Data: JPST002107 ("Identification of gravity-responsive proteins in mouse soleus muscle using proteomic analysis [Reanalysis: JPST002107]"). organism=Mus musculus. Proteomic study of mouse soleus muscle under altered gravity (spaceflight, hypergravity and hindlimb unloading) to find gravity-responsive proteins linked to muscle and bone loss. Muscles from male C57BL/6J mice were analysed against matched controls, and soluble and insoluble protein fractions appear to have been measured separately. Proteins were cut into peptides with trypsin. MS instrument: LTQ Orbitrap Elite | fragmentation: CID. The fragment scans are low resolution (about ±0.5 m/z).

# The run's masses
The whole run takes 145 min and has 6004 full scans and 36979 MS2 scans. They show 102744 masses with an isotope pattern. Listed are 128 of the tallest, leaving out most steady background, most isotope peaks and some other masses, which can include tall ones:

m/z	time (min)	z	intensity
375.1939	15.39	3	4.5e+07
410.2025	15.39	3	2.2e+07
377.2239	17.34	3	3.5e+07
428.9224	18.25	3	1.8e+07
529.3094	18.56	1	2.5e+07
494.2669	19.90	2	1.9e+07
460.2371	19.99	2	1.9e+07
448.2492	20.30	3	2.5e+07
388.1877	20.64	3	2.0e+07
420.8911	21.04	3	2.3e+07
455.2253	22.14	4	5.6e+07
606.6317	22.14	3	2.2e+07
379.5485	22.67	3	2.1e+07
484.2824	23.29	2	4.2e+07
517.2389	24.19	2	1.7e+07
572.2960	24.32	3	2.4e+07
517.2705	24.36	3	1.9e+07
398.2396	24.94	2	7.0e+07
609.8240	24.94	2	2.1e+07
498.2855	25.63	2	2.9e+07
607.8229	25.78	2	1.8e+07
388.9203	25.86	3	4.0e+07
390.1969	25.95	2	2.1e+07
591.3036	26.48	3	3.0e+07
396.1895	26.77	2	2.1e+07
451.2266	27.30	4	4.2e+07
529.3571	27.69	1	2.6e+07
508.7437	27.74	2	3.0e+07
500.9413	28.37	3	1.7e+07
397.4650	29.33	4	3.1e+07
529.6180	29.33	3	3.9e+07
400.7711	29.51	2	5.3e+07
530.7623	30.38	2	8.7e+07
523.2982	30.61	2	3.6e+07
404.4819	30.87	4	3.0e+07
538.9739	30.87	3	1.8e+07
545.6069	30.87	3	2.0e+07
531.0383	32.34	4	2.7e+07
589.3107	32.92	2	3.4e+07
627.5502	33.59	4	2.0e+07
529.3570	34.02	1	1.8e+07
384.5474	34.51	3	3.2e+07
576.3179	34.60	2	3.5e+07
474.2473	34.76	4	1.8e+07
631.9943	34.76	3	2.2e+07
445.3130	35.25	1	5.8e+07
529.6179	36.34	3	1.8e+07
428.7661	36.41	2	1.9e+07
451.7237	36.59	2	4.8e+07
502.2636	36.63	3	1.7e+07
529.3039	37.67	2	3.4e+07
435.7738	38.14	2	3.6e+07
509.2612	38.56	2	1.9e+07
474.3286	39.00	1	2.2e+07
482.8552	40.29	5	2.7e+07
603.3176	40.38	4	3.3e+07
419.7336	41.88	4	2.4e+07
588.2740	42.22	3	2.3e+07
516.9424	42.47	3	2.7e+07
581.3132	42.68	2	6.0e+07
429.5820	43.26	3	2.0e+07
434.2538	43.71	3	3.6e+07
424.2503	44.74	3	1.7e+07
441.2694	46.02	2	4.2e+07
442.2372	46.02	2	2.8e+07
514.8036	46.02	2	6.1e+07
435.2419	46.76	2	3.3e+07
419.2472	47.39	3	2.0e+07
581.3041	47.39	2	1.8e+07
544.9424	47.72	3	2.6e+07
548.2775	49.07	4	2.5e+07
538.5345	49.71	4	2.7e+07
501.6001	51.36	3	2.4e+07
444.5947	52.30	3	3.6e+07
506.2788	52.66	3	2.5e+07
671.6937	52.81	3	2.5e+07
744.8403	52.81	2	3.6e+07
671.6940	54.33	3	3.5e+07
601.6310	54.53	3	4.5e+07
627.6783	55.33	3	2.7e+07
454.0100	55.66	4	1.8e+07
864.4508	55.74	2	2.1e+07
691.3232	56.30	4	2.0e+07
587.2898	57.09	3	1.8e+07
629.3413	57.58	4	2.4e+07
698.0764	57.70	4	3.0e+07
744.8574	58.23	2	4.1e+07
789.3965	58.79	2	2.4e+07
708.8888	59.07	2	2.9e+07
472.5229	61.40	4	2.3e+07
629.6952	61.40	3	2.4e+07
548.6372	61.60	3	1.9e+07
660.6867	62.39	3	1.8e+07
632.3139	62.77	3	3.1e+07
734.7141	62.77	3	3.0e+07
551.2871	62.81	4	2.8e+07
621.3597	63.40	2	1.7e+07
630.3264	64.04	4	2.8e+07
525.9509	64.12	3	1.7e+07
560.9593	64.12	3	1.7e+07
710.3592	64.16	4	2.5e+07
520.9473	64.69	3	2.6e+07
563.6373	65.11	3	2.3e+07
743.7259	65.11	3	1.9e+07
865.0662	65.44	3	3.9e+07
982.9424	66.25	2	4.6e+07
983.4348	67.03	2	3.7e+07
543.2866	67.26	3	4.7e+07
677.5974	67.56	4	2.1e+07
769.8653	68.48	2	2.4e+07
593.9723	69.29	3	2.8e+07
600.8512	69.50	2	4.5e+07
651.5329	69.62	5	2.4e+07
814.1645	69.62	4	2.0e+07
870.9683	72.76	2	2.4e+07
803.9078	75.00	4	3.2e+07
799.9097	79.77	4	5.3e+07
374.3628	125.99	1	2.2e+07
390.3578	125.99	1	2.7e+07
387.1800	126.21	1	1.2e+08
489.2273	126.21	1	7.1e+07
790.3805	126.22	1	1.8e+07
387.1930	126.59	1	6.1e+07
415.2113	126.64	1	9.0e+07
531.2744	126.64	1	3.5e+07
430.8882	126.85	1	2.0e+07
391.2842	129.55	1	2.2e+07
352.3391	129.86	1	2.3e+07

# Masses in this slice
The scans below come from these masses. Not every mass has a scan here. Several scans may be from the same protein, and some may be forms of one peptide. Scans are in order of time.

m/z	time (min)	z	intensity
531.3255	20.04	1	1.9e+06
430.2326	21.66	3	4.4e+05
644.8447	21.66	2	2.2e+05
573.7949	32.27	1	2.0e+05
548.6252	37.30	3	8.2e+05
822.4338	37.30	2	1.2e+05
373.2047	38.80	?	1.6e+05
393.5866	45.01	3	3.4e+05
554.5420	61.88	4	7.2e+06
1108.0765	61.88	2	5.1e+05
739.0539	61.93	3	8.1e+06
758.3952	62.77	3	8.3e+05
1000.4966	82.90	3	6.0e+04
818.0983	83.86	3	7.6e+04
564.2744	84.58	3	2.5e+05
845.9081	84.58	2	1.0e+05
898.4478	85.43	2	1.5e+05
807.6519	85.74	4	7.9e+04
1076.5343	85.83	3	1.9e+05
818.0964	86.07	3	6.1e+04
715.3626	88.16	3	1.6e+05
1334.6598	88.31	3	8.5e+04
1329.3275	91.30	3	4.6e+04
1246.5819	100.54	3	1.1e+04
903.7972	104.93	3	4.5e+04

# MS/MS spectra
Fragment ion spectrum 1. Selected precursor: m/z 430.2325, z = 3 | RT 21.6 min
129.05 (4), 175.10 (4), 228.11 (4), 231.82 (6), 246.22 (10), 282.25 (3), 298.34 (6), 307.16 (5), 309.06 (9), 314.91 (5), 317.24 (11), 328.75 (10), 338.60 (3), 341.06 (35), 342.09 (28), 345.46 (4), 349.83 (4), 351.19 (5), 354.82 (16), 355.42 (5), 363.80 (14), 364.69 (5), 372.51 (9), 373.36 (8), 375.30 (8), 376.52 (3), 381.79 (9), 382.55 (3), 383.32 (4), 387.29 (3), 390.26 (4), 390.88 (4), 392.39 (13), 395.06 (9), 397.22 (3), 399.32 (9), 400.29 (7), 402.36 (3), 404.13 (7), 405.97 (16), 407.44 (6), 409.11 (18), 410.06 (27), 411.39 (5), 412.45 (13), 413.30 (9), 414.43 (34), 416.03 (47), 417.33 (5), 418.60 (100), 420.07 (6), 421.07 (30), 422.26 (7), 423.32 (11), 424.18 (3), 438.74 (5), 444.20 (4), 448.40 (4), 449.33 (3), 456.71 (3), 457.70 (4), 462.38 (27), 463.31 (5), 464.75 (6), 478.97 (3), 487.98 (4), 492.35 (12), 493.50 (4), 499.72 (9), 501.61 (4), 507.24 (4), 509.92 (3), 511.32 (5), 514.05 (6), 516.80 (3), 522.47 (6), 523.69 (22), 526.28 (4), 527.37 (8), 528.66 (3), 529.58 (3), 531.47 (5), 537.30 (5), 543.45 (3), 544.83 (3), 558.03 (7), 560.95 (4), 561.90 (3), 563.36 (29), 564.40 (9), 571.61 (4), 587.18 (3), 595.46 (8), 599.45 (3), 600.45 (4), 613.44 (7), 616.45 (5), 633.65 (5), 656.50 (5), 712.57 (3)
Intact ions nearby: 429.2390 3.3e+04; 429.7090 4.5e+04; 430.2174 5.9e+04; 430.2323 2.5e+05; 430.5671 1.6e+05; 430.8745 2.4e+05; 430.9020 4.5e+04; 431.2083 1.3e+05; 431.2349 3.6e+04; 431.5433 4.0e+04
Best hit: VKDALEK[Carbamyl]SEAR
Chance of being right: 0.90
Ions assigned: 246.22 y2, 317.24 y5²⁺, 328.75 b6²⁺, 354.82 y9³⁺, 375.30 y3, 381.79 y6²⁺, 414.43 b4 or b7²⁺, 462.38 y4, 463.31 y4 13C, 527.37 b5, 656.50 b6

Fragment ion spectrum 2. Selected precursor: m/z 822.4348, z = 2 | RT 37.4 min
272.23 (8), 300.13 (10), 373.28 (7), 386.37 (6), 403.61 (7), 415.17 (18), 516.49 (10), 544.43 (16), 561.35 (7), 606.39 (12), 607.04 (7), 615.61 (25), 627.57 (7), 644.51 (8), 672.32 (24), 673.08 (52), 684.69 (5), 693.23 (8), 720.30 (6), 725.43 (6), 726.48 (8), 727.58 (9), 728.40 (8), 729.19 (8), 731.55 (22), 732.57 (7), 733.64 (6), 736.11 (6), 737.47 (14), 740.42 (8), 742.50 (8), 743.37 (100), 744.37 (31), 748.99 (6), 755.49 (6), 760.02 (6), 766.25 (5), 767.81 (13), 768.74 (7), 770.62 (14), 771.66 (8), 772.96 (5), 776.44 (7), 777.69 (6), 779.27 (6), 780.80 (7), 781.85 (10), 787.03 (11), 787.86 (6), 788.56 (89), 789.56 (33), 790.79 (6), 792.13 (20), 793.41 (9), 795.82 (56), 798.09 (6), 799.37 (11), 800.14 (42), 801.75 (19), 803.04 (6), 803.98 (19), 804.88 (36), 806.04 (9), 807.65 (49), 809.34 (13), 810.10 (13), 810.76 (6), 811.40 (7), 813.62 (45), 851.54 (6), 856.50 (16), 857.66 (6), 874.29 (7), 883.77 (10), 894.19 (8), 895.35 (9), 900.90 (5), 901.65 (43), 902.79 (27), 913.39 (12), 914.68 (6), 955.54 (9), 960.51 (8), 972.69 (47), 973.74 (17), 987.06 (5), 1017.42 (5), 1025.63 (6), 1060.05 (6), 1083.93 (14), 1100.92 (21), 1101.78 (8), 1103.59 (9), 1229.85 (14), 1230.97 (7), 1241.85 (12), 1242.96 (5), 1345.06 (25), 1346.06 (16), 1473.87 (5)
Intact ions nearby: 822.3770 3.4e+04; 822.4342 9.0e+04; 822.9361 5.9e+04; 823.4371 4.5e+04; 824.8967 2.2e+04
Best hit: [Carbamidomethyl]-IEDEQALGSQLQKK
Chance of being right: 0.85
Ions assigned: 272.23 a2, 300.13 b2, 415.17 b3, 516.49 y4, 544.43 b4, 615.61 y11²⁺, 627.57 y5-NH3, 644.51 y5, 672.32 b5, 673.08 y12²⁺, 725.43 b6-H2O, 726.48 b6-NH3, 731.55 y6, 732.57 y6 13C, 737.47 y13²⁺, 743.37 b6, 744.37 b6 13C, 770.62 y7-H2O, 771.66 y7-H2O 13C, 788.56 y7, 789.56 y7 13C, 813.62 p-H2O²⁺, 856.50 b7, 857.66 b7 13C, 901.65 y8, 902.79 y8 13C, 913.39 b8, 972.69 y9, 973.74 y9 13C, 1100.92 y10, 1101.78 y10 13C, 1229.85 y11, 1230.97 y11 13C, 1241.85 b11, 1242.96 b11 13C, 1473.87 y13

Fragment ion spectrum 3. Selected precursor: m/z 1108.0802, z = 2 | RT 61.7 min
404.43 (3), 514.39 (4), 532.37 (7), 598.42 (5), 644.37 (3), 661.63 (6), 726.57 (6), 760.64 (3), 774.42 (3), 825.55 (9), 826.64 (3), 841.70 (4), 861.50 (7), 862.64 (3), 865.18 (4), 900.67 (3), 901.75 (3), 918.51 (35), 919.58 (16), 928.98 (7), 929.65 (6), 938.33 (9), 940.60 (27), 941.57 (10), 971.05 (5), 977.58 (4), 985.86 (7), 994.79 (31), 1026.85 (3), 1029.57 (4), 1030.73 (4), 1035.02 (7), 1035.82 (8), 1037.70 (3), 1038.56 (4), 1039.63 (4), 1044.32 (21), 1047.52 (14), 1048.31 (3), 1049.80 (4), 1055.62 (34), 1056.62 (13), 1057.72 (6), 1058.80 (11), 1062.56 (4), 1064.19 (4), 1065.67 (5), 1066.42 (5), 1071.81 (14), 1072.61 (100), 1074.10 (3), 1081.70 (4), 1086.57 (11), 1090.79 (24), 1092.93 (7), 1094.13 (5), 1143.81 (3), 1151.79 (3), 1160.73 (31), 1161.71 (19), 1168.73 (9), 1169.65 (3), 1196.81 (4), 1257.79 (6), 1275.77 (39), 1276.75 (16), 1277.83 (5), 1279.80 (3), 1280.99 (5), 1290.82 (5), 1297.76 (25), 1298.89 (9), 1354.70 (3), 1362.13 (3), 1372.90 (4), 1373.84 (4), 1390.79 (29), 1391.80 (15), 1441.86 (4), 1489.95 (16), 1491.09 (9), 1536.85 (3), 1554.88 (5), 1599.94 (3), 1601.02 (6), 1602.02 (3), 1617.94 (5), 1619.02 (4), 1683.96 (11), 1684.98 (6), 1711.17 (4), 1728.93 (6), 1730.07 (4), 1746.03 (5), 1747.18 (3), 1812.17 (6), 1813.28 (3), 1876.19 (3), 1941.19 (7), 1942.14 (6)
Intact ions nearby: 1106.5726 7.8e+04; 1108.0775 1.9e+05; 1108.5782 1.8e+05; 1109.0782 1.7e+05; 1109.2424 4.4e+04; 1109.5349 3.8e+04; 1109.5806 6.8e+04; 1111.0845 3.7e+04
Best hit: VKLEQQVDDLEGSLEQEKK
Chance of being right: 0.98
Ions assigned: 404.43 y3, 514.39 y4-H2O, 532.37 y4, 598.42 b5, 644.37 y5-NH3, 726.57 b6, 774.42 y6, 825.55 b7, 826.64 b7 13C, 861.50 y7, 862.64 y7 13C, 900.67 y8-H2O, 918.51 y8, 919.58 y8 13C, 938.33 y16²⁺, 940.60 b8, 941.57 b8 13C, 994.79 y17²⁺, 1029.57 y9-H2O, 1037.70 b9-H2O, 1038.56 b9-NH3, 1047.52 y9, 1055.62 b9, 1056.62 b9 13C, 1058.80 y18²⁺, 1160.73 y10, 1161.71 y10 13C, 1168.73 b10, 1169.65 b10 13C, 1257.79 y11-H2O, 1275.77 y11, 1276.75 y11 13C, 1279.80 b11-H2O, 1297.76 b11, 1298.89 b11 13C, 1354.70 b12, 1390.79 y12, 1391.80 y12 13C, 1441.86 b13, 1489.95 y13, 1491.09 y13 13C, 1536.85 b14-H2O, 1554.88 b14, 1599.94 y14-H2O, 1617.94 y14, 1619.02 y14 13C, 1683.96 b15, 1684.98 b15 13C, 1728.93 y15-NH3, 1730.07 y15-NH3 13C, 1746.03 y15, 1747.18 y15 13C, 1941.19 b17, 1942.14 b17 13C

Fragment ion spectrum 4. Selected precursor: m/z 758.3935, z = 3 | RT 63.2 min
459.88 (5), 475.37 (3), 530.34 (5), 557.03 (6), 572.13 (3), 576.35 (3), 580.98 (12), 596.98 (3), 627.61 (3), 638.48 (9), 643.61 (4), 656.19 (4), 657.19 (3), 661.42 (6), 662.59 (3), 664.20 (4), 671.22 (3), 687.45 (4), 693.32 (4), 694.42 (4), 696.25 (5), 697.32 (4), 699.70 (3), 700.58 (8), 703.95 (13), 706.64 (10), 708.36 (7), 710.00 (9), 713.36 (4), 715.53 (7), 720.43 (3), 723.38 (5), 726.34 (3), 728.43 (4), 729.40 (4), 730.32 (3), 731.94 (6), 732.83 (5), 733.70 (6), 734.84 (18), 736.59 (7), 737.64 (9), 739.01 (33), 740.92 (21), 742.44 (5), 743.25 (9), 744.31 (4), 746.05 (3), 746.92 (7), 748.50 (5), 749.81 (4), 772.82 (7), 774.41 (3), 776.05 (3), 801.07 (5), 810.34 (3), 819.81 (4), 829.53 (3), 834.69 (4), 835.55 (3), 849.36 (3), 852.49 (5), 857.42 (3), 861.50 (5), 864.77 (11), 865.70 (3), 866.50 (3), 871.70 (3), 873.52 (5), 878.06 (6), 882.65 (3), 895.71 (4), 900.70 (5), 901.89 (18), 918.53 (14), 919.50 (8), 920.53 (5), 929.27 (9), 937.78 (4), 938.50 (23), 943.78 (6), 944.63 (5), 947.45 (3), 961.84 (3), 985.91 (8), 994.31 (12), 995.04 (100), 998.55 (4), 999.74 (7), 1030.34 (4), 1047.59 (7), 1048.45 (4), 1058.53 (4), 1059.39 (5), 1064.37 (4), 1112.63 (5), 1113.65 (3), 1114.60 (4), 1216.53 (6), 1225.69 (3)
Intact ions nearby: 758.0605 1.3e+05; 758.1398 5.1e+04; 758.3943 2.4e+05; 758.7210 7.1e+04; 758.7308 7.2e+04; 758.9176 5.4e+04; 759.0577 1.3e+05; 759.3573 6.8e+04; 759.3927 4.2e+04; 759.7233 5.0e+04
Best hit: VK[Carboxymethyl]LEQQVDDLEGSLEQEKK
Chance of being right: 0.35
Ions assigned: 580.98 y10²⁺, 638.48 y11²⁺, 661.42 y5, 662.59 y5 13C, 706.64 b12²⁺, 710.00 b18³⁺, 774.41 y6, 861.50 y7, 918.53 y8, 919.50 y8 13C, 994.31 y17²⁺, 998.55 b8, 1047.59 y9, 1048.45 y9 13C

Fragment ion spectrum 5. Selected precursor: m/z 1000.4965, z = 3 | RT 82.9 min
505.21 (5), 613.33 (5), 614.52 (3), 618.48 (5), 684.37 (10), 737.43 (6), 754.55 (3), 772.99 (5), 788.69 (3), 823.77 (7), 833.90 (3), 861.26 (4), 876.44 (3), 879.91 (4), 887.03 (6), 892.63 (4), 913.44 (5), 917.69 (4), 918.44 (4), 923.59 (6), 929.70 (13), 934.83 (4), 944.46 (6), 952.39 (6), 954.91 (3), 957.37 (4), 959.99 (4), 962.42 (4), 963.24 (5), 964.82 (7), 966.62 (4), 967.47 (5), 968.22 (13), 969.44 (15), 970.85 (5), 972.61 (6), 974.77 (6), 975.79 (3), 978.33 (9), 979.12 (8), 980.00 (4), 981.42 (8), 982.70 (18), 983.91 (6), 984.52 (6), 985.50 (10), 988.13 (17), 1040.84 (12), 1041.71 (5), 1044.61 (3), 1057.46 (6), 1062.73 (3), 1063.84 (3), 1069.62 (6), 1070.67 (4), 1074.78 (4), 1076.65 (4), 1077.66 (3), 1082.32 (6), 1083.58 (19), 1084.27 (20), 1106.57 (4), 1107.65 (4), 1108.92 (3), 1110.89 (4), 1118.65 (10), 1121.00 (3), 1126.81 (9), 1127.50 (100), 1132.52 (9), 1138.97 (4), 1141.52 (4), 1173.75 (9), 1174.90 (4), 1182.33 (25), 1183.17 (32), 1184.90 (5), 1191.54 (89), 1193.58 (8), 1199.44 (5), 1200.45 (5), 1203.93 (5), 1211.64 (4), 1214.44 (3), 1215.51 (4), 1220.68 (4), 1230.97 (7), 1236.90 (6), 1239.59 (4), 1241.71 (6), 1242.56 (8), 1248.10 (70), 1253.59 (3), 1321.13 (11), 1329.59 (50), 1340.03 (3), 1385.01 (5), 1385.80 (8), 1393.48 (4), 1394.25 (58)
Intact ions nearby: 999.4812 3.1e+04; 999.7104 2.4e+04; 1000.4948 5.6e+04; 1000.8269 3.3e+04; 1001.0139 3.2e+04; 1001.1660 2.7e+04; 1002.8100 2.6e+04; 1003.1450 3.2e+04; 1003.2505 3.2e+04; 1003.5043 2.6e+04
Best hit: IVEYLQSYDEITAMTGDGVNDAPALK[Carboxymethyl]K
Chance of being right: 0.35
Ions assigned: 505.21 b4, 618.48 b5, 1083.58 a9, 1084.27 y20²⁺, 1118.65 y21-H2O²⁺, 1127.50 y21²⁺, 1191.54 y22²⁺, 1248.10 y23²⁺, 1329.59 y24²⁺, 1394.25 y25²⁺

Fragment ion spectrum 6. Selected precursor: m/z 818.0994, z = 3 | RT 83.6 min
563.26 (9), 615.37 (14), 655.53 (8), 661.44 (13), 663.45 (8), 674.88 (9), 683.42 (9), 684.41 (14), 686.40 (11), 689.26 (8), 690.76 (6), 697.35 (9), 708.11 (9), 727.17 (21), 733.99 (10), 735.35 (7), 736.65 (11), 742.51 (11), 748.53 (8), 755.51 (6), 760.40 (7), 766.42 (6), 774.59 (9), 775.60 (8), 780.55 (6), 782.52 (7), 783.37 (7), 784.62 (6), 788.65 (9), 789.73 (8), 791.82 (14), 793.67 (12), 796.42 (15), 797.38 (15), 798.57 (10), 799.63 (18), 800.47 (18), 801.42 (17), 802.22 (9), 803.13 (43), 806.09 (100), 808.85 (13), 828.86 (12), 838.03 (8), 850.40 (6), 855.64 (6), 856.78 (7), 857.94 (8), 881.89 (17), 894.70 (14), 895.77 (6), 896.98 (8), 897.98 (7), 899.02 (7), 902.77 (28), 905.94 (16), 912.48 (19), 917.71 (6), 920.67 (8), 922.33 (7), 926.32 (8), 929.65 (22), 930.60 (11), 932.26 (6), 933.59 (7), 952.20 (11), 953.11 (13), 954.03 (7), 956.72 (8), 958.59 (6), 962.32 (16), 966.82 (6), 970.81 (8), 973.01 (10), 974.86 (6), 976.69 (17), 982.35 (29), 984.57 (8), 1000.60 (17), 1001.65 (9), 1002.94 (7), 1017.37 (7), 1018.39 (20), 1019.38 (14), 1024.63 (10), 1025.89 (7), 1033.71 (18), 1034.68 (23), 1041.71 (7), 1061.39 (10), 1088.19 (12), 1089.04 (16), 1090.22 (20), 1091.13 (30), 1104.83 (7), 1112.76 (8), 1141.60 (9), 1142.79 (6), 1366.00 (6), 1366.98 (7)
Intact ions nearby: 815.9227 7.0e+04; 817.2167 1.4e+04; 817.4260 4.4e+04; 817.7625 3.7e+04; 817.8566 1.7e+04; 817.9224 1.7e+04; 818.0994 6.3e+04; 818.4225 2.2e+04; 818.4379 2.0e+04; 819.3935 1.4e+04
Best hit: SSLKLLSN[Deamidated]LFANYAGADAPADKGK
Chance of being right: 0.45
Alternative assignments: SSLKLLSNLFANYAGADAPADKGK picked at isotope +1 0.30; SSLKLLSNLFAN[Deamidated]YAGADAPADKGK 0.10
Ions assigned under the best match: 615.37 y6, 674.88 y14²⁺, 686.40 y7, 727.17 b13²⁺, 748.53 y15²⁺, 905.94 y18²⁺, 912.48 y10-NH3, 929.65 y10 or a9, 1000.60 y11, 1001.65 y11 13C, 1061.39 b21²⁺, 1104.83 b10

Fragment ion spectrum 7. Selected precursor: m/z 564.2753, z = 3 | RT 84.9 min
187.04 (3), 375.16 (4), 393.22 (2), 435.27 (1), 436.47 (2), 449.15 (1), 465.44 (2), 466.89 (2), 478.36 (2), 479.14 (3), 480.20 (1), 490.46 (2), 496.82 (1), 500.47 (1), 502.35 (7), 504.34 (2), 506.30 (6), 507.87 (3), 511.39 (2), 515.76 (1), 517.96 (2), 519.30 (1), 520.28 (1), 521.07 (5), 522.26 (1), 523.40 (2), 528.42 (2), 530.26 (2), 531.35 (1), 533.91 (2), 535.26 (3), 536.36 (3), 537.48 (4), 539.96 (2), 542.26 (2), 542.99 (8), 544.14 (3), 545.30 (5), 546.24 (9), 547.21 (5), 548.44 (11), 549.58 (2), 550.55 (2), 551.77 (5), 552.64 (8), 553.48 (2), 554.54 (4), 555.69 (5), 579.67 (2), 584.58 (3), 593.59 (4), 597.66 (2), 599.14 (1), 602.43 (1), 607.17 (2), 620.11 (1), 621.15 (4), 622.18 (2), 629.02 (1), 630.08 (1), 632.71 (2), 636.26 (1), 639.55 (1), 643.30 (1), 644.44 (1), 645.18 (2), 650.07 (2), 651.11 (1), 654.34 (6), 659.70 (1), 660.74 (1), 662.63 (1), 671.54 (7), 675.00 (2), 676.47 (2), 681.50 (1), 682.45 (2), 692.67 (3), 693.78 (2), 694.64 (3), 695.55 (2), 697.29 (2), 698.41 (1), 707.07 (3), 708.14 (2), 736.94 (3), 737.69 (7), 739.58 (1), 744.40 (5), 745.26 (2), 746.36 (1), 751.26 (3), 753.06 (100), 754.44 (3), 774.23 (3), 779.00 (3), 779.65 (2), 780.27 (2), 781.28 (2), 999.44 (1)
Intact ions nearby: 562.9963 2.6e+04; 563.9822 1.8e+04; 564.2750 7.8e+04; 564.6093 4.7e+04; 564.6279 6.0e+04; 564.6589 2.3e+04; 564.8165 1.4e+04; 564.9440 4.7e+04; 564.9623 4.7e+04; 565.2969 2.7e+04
Best hit: SVYEKMFNWMVTR
Chance of being right: 0.99
Ions assigned: 187.04 b2, 375.16 y3, 479.14 b4, 506.30 y4, 542.99 y8²⁺, 671.54 y10²⁺, 753.06 y11²⁺

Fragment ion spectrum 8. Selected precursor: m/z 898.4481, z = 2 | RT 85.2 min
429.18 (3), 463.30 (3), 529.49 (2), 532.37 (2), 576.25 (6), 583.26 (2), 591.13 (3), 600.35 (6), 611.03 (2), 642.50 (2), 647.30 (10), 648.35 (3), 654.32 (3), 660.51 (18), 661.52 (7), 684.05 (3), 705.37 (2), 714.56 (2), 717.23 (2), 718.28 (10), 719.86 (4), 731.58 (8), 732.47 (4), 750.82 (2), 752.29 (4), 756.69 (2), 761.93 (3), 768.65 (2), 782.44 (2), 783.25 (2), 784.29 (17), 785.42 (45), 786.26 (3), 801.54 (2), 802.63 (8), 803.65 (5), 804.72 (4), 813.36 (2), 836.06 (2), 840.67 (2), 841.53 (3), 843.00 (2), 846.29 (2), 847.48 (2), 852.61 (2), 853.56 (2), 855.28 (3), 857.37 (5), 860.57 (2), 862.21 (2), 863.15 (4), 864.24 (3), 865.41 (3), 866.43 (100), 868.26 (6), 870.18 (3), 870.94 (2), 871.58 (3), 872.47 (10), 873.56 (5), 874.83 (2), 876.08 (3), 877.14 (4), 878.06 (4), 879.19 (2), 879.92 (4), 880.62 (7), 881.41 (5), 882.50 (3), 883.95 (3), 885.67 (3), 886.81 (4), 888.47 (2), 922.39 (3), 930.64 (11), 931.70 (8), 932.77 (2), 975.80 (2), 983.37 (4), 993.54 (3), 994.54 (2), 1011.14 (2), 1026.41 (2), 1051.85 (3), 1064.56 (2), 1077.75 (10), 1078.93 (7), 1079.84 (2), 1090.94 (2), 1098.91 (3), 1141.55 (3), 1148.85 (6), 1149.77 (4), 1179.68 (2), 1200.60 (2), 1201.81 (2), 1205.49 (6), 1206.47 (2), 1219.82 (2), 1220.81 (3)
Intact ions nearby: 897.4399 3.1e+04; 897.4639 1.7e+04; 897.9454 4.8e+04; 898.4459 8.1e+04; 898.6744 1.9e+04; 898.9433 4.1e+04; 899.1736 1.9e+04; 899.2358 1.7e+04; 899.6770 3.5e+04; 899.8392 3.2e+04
Best hit: [Carbamyl]-ADAEM[Oxidation]AAFGAAAPFLRK
Chance of being right: 0.90
Ions assigned: 648.35 b6, 660.51 y5, 661.52 y5 13C, 714.56 y6-NH3, 731.58 y6, 732.47 y6 13C, 784.29 y15²⁺, 802.63 y7, 866.43 b8, 930.64 y9, 931.70 y9 13C, 1077.75 y10, 1078.93 y10 13C, 1148.85 y11, 1149.77 y11 13C, 1219.82 y12

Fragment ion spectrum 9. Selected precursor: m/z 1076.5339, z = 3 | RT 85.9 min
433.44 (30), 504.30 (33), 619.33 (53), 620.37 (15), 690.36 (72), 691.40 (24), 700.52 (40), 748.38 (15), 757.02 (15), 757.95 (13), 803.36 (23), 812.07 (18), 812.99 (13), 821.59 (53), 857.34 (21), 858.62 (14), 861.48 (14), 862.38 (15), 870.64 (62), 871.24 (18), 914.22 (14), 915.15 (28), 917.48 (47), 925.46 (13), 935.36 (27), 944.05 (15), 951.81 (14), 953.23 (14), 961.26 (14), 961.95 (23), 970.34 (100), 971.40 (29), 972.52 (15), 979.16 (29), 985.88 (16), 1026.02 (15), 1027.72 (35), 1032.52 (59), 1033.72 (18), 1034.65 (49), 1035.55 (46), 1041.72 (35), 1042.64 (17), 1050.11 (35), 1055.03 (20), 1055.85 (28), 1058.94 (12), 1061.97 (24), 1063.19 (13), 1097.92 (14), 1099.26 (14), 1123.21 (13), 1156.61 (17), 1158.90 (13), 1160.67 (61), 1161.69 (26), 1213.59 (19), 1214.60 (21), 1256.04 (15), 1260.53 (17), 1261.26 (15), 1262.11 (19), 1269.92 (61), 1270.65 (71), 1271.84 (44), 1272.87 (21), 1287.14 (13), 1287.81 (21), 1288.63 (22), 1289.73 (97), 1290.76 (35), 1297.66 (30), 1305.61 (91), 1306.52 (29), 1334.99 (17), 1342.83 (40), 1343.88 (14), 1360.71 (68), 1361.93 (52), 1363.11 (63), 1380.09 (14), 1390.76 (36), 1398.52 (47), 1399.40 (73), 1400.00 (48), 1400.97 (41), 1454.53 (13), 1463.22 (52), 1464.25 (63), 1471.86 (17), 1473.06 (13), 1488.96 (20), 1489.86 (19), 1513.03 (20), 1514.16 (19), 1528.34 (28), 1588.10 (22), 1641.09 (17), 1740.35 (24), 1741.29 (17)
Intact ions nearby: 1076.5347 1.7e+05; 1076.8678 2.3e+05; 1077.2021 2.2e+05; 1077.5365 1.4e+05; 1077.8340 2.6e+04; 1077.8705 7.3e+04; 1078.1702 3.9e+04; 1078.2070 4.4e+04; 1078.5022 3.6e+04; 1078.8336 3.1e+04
Best hit: MVSLLQEKNDLQLQVQAEQDNLADAEER
Chance of being right: 0.99
Ions assigned: 433.44 y3, 504.30 y4, 619.33 y5, 620.37 y5 13C, 690.36 y6, 691.40 y6 13C, 700.52 b12²⁺, 757.02 b13²⁺, 803.36 y7, 812.07 b14-H2O²⁺, 858.62 y15²⁺, 870.64 b15²⁺, 915.15 y16²⁺, 917.48 y8, 961.26 b17-H2O²⁺, 970.34 b17²⁺, 979.16 y17²⁺, 1032.52 y9, 1033.72 y9 13C, 1034.65 b18²⁺, 1160.67 y10, 1161.69 y10 13C, 1269.92 b22²⁺, 1289.73 y11, 1290.76 y11 13C, 1305.61 b23²⁺, 1342.83 y23²⁺, 1360.71 y12, 1363.11 b24²⁺, 1398.52 b25²⁺, 1399.40 y24²⁺, 1513.03 b13, 1514.16 b13 13C, 1641.09 b14

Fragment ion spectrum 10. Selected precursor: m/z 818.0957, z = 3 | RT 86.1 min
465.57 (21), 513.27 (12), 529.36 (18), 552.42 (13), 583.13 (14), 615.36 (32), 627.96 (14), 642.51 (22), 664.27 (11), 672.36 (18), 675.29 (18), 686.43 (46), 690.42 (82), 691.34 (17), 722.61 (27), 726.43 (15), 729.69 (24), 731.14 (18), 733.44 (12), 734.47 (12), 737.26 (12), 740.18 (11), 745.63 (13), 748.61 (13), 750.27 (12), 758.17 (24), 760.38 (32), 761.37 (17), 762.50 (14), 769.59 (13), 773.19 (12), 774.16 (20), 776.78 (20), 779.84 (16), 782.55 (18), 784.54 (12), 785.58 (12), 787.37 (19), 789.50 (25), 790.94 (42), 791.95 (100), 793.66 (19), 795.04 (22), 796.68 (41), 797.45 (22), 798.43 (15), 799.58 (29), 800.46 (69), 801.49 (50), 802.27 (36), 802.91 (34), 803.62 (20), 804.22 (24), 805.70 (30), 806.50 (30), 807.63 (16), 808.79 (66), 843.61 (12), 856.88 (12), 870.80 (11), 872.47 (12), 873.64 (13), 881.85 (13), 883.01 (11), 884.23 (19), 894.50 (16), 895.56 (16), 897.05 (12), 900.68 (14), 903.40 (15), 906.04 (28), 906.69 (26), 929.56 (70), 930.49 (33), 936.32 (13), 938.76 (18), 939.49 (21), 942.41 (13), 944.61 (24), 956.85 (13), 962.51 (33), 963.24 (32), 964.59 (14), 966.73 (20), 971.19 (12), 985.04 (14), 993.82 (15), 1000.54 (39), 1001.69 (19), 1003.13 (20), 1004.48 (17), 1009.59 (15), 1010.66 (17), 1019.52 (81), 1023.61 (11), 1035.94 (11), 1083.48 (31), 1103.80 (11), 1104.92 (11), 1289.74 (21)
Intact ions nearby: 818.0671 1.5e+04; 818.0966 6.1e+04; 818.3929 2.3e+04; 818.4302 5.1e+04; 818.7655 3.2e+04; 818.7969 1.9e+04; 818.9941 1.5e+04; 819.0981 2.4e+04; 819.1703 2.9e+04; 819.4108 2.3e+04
Best hit: SSLKLLSNLFAN[Deamidated]YAGADAPADKGK
Chance of being right: 0.90
Ions assigned: 529.36 b5, 552.42 b10²⁺, 615.36 y6, 642.51 b6, 675.29 y14²⁺, 686.43 y7, 760.38 y22³⁺, 790.94 b15²⁺, 801.49 y8, 805.70 y16²⁺, 843.61 b8, 872.47 y9, 884.23 b17²⁺, 906.04 y18²⁺, 929.56 y10, 930.49 y10 13C, 962.51 y19²⁺, 1000.54 y11, 1001.69 y11 13C, 1083.48 y21²⁺, 1289.74 b12

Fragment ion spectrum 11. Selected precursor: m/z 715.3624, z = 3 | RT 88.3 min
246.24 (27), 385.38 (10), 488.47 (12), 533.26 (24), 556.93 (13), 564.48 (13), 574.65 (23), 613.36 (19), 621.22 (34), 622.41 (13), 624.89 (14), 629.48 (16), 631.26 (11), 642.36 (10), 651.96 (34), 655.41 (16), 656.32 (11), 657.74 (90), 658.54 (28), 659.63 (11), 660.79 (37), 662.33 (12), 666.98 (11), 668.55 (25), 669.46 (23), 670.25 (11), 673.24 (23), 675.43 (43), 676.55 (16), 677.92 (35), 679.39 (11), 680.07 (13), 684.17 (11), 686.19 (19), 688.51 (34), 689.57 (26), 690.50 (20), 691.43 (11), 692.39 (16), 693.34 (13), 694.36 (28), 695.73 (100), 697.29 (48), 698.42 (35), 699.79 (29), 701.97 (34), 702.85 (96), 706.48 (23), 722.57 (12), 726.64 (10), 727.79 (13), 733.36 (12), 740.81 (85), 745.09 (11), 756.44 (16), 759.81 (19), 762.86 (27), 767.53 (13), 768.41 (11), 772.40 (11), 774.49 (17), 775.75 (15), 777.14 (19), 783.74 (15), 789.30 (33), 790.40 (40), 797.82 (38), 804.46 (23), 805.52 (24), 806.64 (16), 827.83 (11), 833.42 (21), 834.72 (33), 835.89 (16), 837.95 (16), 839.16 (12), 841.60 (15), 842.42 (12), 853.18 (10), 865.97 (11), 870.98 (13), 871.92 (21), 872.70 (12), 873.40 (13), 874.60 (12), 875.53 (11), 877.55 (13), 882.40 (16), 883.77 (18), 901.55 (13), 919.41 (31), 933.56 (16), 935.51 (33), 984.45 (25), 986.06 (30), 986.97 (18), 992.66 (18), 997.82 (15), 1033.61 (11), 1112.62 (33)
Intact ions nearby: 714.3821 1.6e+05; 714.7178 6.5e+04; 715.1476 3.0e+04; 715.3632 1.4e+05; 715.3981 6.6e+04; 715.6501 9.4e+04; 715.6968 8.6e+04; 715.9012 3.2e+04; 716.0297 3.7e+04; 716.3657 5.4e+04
Best hit: no peptide assigned

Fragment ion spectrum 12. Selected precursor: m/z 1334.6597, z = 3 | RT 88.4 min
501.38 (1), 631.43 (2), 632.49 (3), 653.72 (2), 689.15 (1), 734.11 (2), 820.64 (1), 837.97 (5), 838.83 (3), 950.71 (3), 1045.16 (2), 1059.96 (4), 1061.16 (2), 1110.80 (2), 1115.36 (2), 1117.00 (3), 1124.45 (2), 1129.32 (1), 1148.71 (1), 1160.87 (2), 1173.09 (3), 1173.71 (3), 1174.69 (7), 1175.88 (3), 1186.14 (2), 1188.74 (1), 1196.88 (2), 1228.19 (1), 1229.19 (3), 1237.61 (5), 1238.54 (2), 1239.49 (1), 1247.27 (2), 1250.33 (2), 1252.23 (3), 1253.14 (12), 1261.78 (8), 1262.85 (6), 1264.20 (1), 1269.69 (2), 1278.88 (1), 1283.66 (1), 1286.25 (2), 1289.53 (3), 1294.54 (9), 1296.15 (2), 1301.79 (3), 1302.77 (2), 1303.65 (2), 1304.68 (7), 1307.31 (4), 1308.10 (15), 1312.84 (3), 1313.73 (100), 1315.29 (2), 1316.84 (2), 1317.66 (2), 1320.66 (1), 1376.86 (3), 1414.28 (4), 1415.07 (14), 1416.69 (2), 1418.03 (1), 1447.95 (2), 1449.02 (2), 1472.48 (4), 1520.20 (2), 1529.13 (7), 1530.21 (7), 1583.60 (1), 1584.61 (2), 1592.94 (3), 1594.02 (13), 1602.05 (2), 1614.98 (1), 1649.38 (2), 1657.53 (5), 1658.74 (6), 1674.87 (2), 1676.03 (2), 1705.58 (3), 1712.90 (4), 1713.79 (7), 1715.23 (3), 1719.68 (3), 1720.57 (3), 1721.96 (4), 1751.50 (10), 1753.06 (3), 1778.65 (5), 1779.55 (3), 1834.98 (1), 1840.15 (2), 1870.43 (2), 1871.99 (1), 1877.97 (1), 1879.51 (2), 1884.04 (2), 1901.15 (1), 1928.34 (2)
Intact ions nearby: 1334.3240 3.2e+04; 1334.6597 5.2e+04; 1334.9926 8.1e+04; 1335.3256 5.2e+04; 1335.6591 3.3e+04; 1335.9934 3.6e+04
Best hit: M[Oxidation]VSLLQEKNDLQLQVQAEQ[Deamidated]DNLADAEERC[Carbamidomethyl]DQLIK
Chance of being right: 0.35
Alternative assignments: M[Oxidation]VSLLQEKNDLQ[Deamidated]LQVQAEQDNLADAEERC[Carbamidomethyl]DQLIK 0.20; M[Oxidation]VSLLQEKNDLQLQVQ[Deamidated]AEQDNLADAEERC[Carbamidomethyl]DQLIK 0.15; M[Oxidation]VSLLQEKNDLQLQ[Deamidated]VQAEQDNLADAEERC[Carbamidomethyl]DQLIK 0.10
Same sequence; the site is what is uncertain.
Ions assigned under the best match: 1174.69 b10, 1175.88 b10 13C, 1261.78 y10, 1262.85 y10 13C, 1294.54 y22²⁺, 1313.73 b23²⁺, 1376.86 y11, 1415.07 y24²⁺, 1447.95 y12, 1449.02 y12 13C, 1472.48 y25²⁺, 1529.13 b13, 1530.21 b13 13C, 1674.87 y14, 1676.03 y14 13C, 1721.96 y29²⁺, 1751.50 b30²⁺, 1778.65 y30²⁺, 1928.34 y33²⁺

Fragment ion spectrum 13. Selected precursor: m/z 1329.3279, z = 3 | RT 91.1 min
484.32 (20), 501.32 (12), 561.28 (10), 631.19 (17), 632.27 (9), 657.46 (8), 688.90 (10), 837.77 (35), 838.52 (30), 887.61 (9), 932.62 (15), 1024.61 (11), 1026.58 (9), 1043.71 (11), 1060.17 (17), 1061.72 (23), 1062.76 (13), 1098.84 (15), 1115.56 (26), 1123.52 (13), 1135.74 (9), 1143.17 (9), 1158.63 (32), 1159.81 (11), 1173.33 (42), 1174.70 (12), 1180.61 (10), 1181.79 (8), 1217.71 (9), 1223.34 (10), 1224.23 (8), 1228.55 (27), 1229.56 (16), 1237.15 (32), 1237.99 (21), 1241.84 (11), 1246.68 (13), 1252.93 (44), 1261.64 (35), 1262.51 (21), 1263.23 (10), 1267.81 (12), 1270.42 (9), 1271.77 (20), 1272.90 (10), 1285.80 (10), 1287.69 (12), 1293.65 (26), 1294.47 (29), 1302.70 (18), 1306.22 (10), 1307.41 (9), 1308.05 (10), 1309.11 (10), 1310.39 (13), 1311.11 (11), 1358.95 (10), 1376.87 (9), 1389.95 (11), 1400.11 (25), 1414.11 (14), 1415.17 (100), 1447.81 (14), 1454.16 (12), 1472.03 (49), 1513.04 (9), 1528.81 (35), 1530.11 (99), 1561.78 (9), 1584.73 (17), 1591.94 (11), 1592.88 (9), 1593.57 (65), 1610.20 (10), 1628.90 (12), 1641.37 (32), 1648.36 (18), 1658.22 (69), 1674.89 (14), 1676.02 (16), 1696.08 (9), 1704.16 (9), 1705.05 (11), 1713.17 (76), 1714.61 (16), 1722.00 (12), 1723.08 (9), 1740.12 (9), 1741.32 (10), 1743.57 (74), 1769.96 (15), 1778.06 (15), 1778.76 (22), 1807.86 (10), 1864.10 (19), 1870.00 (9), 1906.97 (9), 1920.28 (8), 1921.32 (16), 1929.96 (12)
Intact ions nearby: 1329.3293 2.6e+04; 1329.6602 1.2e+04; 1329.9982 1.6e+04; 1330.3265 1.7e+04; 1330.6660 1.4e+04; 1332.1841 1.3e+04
Best hit: MVSLLQEKNDLQLQVQAEQDNLADAEERC[Carbamidomethyl]DQLIK picked at isotope +1
Chance of being right: 0.60
Alternative assignments: MVSLLQEKNDLQLQVQAEQ[Deamidated]DNLADAEERC[Carbamidomethyl]DQLIK 0.05; MVSLLQEKNDLQLQVQAEQDN[Deamidated]LADAEERC[Carbamidomethyl]DQLIK 0.05
Ions assigned under the best match: 501.32 y4, 932.62 y7, 1043.71 b9, 1061.72 y8, 1062.76 y8 13C, 1098.84 b19²⁺, 1123.52 y19²⁺, 1158.63 b10, 1159.81 b10 13C, 1173.33 y20²⁺, 1237.15 y21²⁺, 1261.64 y10, 1262.51 y10 13C, 1271.77 b11, 1272.90 b11 13C, 1293.65 y22²⁺, 1376.87 y11, 1447.81 y12, 1472.03 y25²⁺, 1513.04 b13, 1528.81 y26²⁺, 1674.89 y14, 1676.02 y14 13C, 1740.12 b15, 1778.06 y30²⁺, 1920.28 b33²⁺

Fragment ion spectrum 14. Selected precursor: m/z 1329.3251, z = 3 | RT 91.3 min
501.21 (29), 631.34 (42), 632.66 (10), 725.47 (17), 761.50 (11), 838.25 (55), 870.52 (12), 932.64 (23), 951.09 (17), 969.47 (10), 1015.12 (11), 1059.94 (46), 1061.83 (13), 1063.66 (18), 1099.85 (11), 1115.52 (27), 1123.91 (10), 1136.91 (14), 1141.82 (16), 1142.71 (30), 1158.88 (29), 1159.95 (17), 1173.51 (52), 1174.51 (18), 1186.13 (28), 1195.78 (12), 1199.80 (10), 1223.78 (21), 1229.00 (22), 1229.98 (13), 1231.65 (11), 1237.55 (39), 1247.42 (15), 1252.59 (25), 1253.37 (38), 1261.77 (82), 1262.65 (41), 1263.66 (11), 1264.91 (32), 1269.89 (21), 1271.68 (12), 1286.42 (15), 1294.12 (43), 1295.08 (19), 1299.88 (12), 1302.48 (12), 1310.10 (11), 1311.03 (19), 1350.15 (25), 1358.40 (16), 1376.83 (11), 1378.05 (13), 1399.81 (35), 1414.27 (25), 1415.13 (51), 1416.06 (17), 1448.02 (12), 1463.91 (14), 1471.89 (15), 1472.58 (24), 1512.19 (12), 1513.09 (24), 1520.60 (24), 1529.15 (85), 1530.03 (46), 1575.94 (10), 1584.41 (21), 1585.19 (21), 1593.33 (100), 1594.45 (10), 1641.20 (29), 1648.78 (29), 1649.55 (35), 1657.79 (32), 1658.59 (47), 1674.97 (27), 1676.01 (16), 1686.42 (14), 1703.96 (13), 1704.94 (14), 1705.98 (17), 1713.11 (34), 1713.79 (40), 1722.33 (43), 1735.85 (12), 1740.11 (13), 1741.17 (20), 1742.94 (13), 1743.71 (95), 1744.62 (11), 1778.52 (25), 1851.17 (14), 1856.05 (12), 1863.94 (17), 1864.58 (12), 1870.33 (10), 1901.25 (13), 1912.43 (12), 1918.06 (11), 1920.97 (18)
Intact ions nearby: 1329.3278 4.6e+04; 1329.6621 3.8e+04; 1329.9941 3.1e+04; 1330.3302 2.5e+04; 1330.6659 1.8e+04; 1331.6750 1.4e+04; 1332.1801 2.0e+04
Best hit: MVSLLQEKNDLQLQVQAEQDN[Deamidated]LADAEERC[Carbamidomethyl]DQLIK
Chance of being right: 0.45
Alternative assignments: MVSLLQEKNDLQLQVQAEQ[Deamidated]DNLADAEERC[Carbamidomethyl]DQLIK 0.30; MVSLLQEKNDLQLQVQ[Deamidated]AEQDNLADAEERC[Carbamidomethyl]DQLIK 0.10
Same sequence; the site is what is uncertain.
Ions assigned under the best match: 631.34 y10²⁺, 870.52 b15²⁺, 932.64 y7, 1059.94 y18²⁺, 1061.83 y8, 1158.88 b10, 1159.95 b10 13C, 1173.51 y20²⁺, 1237.55 y21²⁺, 1261.77 y10, 1262.65 y10 13C, 1271.68 b11, 1294.12 y22²⁺, 1358.40 y23²⁺, 1376.83 y11, 1399.81 b12, 1415.13 y24²⁺, 1472.58 y25²⁺, 1513.09 b13, 1529.15 y26²⁺, 1593.33 y27²⁺, 1657.79 y28²⁺, 1740.11 b15, 1743.71 b30²⁺, 1778.52 y30²⁺, 1851.17 b16-NH3, 1863.94 b32²⁺

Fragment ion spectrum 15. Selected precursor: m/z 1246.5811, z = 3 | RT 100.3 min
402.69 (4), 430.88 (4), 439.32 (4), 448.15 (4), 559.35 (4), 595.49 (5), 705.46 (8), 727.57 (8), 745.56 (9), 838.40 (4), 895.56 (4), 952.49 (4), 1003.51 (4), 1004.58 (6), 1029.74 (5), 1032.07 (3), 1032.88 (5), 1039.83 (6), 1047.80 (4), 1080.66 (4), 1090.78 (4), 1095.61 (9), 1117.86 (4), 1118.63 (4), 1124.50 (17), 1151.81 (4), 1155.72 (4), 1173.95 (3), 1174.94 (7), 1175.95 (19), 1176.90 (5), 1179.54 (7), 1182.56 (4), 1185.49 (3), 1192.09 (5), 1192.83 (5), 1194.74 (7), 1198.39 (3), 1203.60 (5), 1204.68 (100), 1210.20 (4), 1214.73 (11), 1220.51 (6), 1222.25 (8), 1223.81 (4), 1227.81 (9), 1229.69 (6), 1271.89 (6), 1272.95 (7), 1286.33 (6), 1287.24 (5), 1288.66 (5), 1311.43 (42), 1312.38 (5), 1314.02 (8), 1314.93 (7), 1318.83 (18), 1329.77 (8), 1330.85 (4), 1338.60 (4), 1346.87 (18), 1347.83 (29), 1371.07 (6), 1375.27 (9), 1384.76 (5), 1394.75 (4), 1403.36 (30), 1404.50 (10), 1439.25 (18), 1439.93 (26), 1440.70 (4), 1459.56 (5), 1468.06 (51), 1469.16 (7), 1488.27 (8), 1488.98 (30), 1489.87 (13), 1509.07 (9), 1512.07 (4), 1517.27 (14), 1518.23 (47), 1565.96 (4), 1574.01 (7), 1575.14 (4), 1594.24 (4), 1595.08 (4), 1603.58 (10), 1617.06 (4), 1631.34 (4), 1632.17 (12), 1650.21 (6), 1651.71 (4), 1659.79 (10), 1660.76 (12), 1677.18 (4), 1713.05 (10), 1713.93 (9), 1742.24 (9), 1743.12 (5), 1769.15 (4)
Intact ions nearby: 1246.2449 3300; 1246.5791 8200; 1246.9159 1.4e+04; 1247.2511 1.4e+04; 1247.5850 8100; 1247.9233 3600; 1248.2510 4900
Best hit: unidentified

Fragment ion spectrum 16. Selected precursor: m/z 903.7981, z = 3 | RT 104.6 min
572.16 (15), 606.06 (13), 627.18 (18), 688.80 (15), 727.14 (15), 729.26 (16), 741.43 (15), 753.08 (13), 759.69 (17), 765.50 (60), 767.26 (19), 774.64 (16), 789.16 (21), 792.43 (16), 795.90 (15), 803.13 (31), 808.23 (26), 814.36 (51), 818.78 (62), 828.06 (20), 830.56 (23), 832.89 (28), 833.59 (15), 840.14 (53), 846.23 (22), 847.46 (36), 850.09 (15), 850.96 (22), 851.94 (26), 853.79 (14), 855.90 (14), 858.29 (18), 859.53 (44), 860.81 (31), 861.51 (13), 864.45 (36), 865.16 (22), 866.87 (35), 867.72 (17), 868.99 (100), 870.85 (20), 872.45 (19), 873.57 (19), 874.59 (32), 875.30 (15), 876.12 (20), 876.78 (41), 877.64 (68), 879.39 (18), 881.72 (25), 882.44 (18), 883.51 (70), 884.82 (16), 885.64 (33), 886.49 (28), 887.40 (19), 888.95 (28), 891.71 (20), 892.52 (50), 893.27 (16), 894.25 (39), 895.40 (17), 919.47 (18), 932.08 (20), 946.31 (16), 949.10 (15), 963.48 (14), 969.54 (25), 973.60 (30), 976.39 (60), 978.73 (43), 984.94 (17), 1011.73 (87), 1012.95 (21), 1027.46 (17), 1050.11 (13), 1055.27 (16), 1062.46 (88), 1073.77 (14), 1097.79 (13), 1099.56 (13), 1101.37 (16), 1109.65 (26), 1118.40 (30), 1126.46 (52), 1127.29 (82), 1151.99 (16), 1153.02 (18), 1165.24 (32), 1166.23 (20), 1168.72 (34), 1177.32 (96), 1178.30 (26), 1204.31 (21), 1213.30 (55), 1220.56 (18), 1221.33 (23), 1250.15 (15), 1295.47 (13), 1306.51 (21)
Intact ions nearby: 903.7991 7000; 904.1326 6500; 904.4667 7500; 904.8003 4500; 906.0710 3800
Best hit: VGEATETALTTLVEK[Carbamidomethyl]MNVFNTEVR
Chance of being right: 0.50
Alternative assignments: VGEATETALTTLVE[Carbamidomethyl]KMNVFNTEVR 0.20; VGEATETALTTLVEKM[Carbamidomethyl]NVFNTEVR 0.05
Same sequence; the site is what is uncertain.
Ions assigned under the best match: 741.43 b8-H2O, 765.50 y6, 818.78 y13²⁺, 864.45 y7, 866.87 b16²⁺, 868.99 y14²⁺, 872.45 b9, 919.47 y15²⁺, 973.60 b10, 976.39 y16²⁺, 978.73 y8, 1011.73 y17²⁺, 1062.46 y18²⁺, 1109.65 y9, 1177.32 y20²⁺

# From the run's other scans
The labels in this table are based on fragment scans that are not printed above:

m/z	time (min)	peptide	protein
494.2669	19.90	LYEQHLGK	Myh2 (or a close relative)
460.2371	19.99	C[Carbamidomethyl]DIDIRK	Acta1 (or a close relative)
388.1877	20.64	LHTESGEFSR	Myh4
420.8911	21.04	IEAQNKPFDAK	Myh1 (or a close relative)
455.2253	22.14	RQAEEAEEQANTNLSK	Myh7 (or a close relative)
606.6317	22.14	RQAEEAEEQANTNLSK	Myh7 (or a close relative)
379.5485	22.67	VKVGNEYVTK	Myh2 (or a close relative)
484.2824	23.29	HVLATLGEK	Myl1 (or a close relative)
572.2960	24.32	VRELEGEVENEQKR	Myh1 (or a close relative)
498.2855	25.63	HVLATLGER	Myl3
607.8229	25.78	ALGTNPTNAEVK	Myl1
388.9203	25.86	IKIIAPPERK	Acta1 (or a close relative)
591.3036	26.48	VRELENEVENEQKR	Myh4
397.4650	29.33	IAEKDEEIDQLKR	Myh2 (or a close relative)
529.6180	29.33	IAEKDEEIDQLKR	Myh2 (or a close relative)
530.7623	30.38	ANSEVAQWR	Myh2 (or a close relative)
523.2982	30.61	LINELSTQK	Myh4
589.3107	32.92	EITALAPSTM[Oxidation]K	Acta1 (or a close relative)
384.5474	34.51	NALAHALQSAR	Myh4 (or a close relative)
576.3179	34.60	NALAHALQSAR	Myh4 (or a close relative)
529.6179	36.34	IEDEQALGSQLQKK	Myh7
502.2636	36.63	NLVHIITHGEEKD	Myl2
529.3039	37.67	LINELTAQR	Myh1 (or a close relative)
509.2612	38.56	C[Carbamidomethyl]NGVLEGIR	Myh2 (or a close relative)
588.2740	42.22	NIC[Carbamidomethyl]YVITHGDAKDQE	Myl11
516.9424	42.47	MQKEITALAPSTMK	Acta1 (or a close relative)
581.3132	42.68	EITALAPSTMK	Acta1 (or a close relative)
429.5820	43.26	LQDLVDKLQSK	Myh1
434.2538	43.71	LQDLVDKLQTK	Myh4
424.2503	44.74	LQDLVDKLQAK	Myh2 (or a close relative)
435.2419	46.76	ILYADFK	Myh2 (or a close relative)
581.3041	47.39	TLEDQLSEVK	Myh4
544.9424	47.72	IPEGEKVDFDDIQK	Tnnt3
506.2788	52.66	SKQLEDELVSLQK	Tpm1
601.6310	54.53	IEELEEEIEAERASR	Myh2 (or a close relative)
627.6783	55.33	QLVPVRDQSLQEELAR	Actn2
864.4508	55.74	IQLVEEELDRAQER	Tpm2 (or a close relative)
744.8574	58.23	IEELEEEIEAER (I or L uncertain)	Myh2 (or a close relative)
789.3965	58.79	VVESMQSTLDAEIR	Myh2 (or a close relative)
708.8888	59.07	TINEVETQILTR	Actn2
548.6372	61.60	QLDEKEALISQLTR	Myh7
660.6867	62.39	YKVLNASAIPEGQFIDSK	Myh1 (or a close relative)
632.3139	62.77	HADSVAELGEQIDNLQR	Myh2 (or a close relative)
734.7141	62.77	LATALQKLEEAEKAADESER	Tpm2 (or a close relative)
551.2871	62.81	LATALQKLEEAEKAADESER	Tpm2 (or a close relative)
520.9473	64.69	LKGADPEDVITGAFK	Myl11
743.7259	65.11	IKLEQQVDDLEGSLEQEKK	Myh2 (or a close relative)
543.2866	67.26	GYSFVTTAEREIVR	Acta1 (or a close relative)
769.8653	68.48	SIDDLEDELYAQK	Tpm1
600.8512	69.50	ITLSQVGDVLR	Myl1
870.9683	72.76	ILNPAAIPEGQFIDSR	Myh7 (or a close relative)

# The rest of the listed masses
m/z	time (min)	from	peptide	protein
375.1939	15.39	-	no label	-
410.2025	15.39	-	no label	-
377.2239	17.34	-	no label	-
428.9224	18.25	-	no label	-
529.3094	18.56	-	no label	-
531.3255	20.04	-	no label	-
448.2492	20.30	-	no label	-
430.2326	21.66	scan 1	VKDALEK[Carbamyl]SEAR	Myh7 (or a close relative)
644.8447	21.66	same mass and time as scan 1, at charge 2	VKDALEK[Carbamyl]SEAR	Myh7 (or a close relative)
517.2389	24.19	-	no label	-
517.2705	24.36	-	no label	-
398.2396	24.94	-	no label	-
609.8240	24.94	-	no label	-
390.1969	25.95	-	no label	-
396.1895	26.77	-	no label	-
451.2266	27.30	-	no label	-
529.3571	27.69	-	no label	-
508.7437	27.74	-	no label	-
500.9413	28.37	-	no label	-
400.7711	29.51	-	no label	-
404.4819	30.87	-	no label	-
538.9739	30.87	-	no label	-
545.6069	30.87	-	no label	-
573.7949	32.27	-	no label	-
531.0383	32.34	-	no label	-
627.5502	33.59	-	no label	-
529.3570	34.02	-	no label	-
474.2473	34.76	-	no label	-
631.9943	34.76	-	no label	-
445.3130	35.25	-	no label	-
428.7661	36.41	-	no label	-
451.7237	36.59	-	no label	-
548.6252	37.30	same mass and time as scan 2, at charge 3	[Carbamidomethyl]-IEDEQALGSQLQKK	Myh7
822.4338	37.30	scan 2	[Carbamidomethyl]-IEDEQALGSQLQKK	Myh7
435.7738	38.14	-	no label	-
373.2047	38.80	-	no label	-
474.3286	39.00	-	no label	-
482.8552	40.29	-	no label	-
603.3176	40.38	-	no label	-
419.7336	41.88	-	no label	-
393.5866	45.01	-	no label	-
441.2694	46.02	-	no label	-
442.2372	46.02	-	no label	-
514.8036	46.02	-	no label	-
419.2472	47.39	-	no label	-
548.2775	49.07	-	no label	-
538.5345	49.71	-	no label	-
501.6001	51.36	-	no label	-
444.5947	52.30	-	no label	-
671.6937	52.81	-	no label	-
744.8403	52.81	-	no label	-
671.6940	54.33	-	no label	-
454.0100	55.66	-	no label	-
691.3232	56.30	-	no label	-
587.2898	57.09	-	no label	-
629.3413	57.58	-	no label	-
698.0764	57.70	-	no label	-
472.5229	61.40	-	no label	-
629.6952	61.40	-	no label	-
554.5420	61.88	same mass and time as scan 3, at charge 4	VKLEQQVDDLEGSLEQEKK	Myh7 (or a close relative)
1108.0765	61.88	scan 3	VKLEQQVDDLEGSLEQEKK	Myh7 (or a close relative)
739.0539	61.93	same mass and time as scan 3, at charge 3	VKLEQQVDDLEGSLEQEKK	Myh7 (or a close relative)
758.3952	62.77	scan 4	VK[Carboxymethyl]LEQQVDDLEGSLEQEKK (only a guess)	Myh7 (or a close relative), if the peptide is right
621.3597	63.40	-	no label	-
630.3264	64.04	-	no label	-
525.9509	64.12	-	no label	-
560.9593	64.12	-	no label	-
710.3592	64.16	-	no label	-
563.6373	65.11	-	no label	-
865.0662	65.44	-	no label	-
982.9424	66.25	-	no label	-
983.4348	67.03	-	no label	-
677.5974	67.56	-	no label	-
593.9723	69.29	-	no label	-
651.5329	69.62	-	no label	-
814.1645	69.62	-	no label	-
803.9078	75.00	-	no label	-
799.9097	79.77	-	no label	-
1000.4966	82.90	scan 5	IVEYLQSYDEITAMTGDGVNDAPALK[Carboxymethyl]K (only a guess)	Atp2a1, if the peptide is right
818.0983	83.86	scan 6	SSLKLLSN[Deamidated]LFANYAGADAPADKGK (only a guess)	Myh7, if the peptide is right
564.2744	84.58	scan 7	SVYEKMFNWMVTR	Myh7 (or a close relative)
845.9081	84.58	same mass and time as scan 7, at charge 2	SVYEKMFNWMVTR	Myh7 (or a close relative)
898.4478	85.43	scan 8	[Carbamyl]-ADAEM[Oxidation]AAFGAAAPFLRK	Myh7
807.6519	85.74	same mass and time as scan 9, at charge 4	MVSLLQEKNDLQLQVQAEQDNLADAEER	Myh7
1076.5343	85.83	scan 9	MVSLLQEKNDLQLQVQAEQDNLADAEER	Myh7
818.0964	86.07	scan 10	SSLKLLSNLFAN[Deamidated]YAGADAPADKGK	Myh7
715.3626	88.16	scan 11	no label	-
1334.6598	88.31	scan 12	M[Oxidation]VSLLQEKNDLQLQVQAEQ[Deamidated]DNLADAEERC[Carbamidomethyl]DQLIK (only a guess)	Myh7, if the peptide is right
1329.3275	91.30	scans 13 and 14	MVSLLQEKNDLQLQVQAEQDNLADAEERC[Carbamidomethyl]DQLIK picked at isotope +1 (uncertain)	Myh7, if the peptide is right
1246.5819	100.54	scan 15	no label	-
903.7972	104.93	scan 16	VGEATETALTTLVEK[Carbamidomethyl]MNVFNTEVR (only a guess)	Atp2a1, if the peptide is right
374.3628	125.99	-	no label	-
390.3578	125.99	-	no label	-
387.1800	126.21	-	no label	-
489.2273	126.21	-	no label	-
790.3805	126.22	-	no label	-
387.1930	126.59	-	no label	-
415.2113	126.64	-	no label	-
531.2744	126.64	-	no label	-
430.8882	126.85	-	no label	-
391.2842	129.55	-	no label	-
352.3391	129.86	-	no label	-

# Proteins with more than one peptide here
- Scans 1, 2, 3, 7, 8, 9, 10 and 14: 8 peptides of Myosin-7 (Myh7, Q91Z83). These scans cover residues 2-18, 430-442, 612-635, 859-869, 877-910, 1025-1043 and 1094-1107 of its 1935 residues. 3 of the peptides could also come from a close relative. Scans 4, 6, 12 and 13 may belong here too.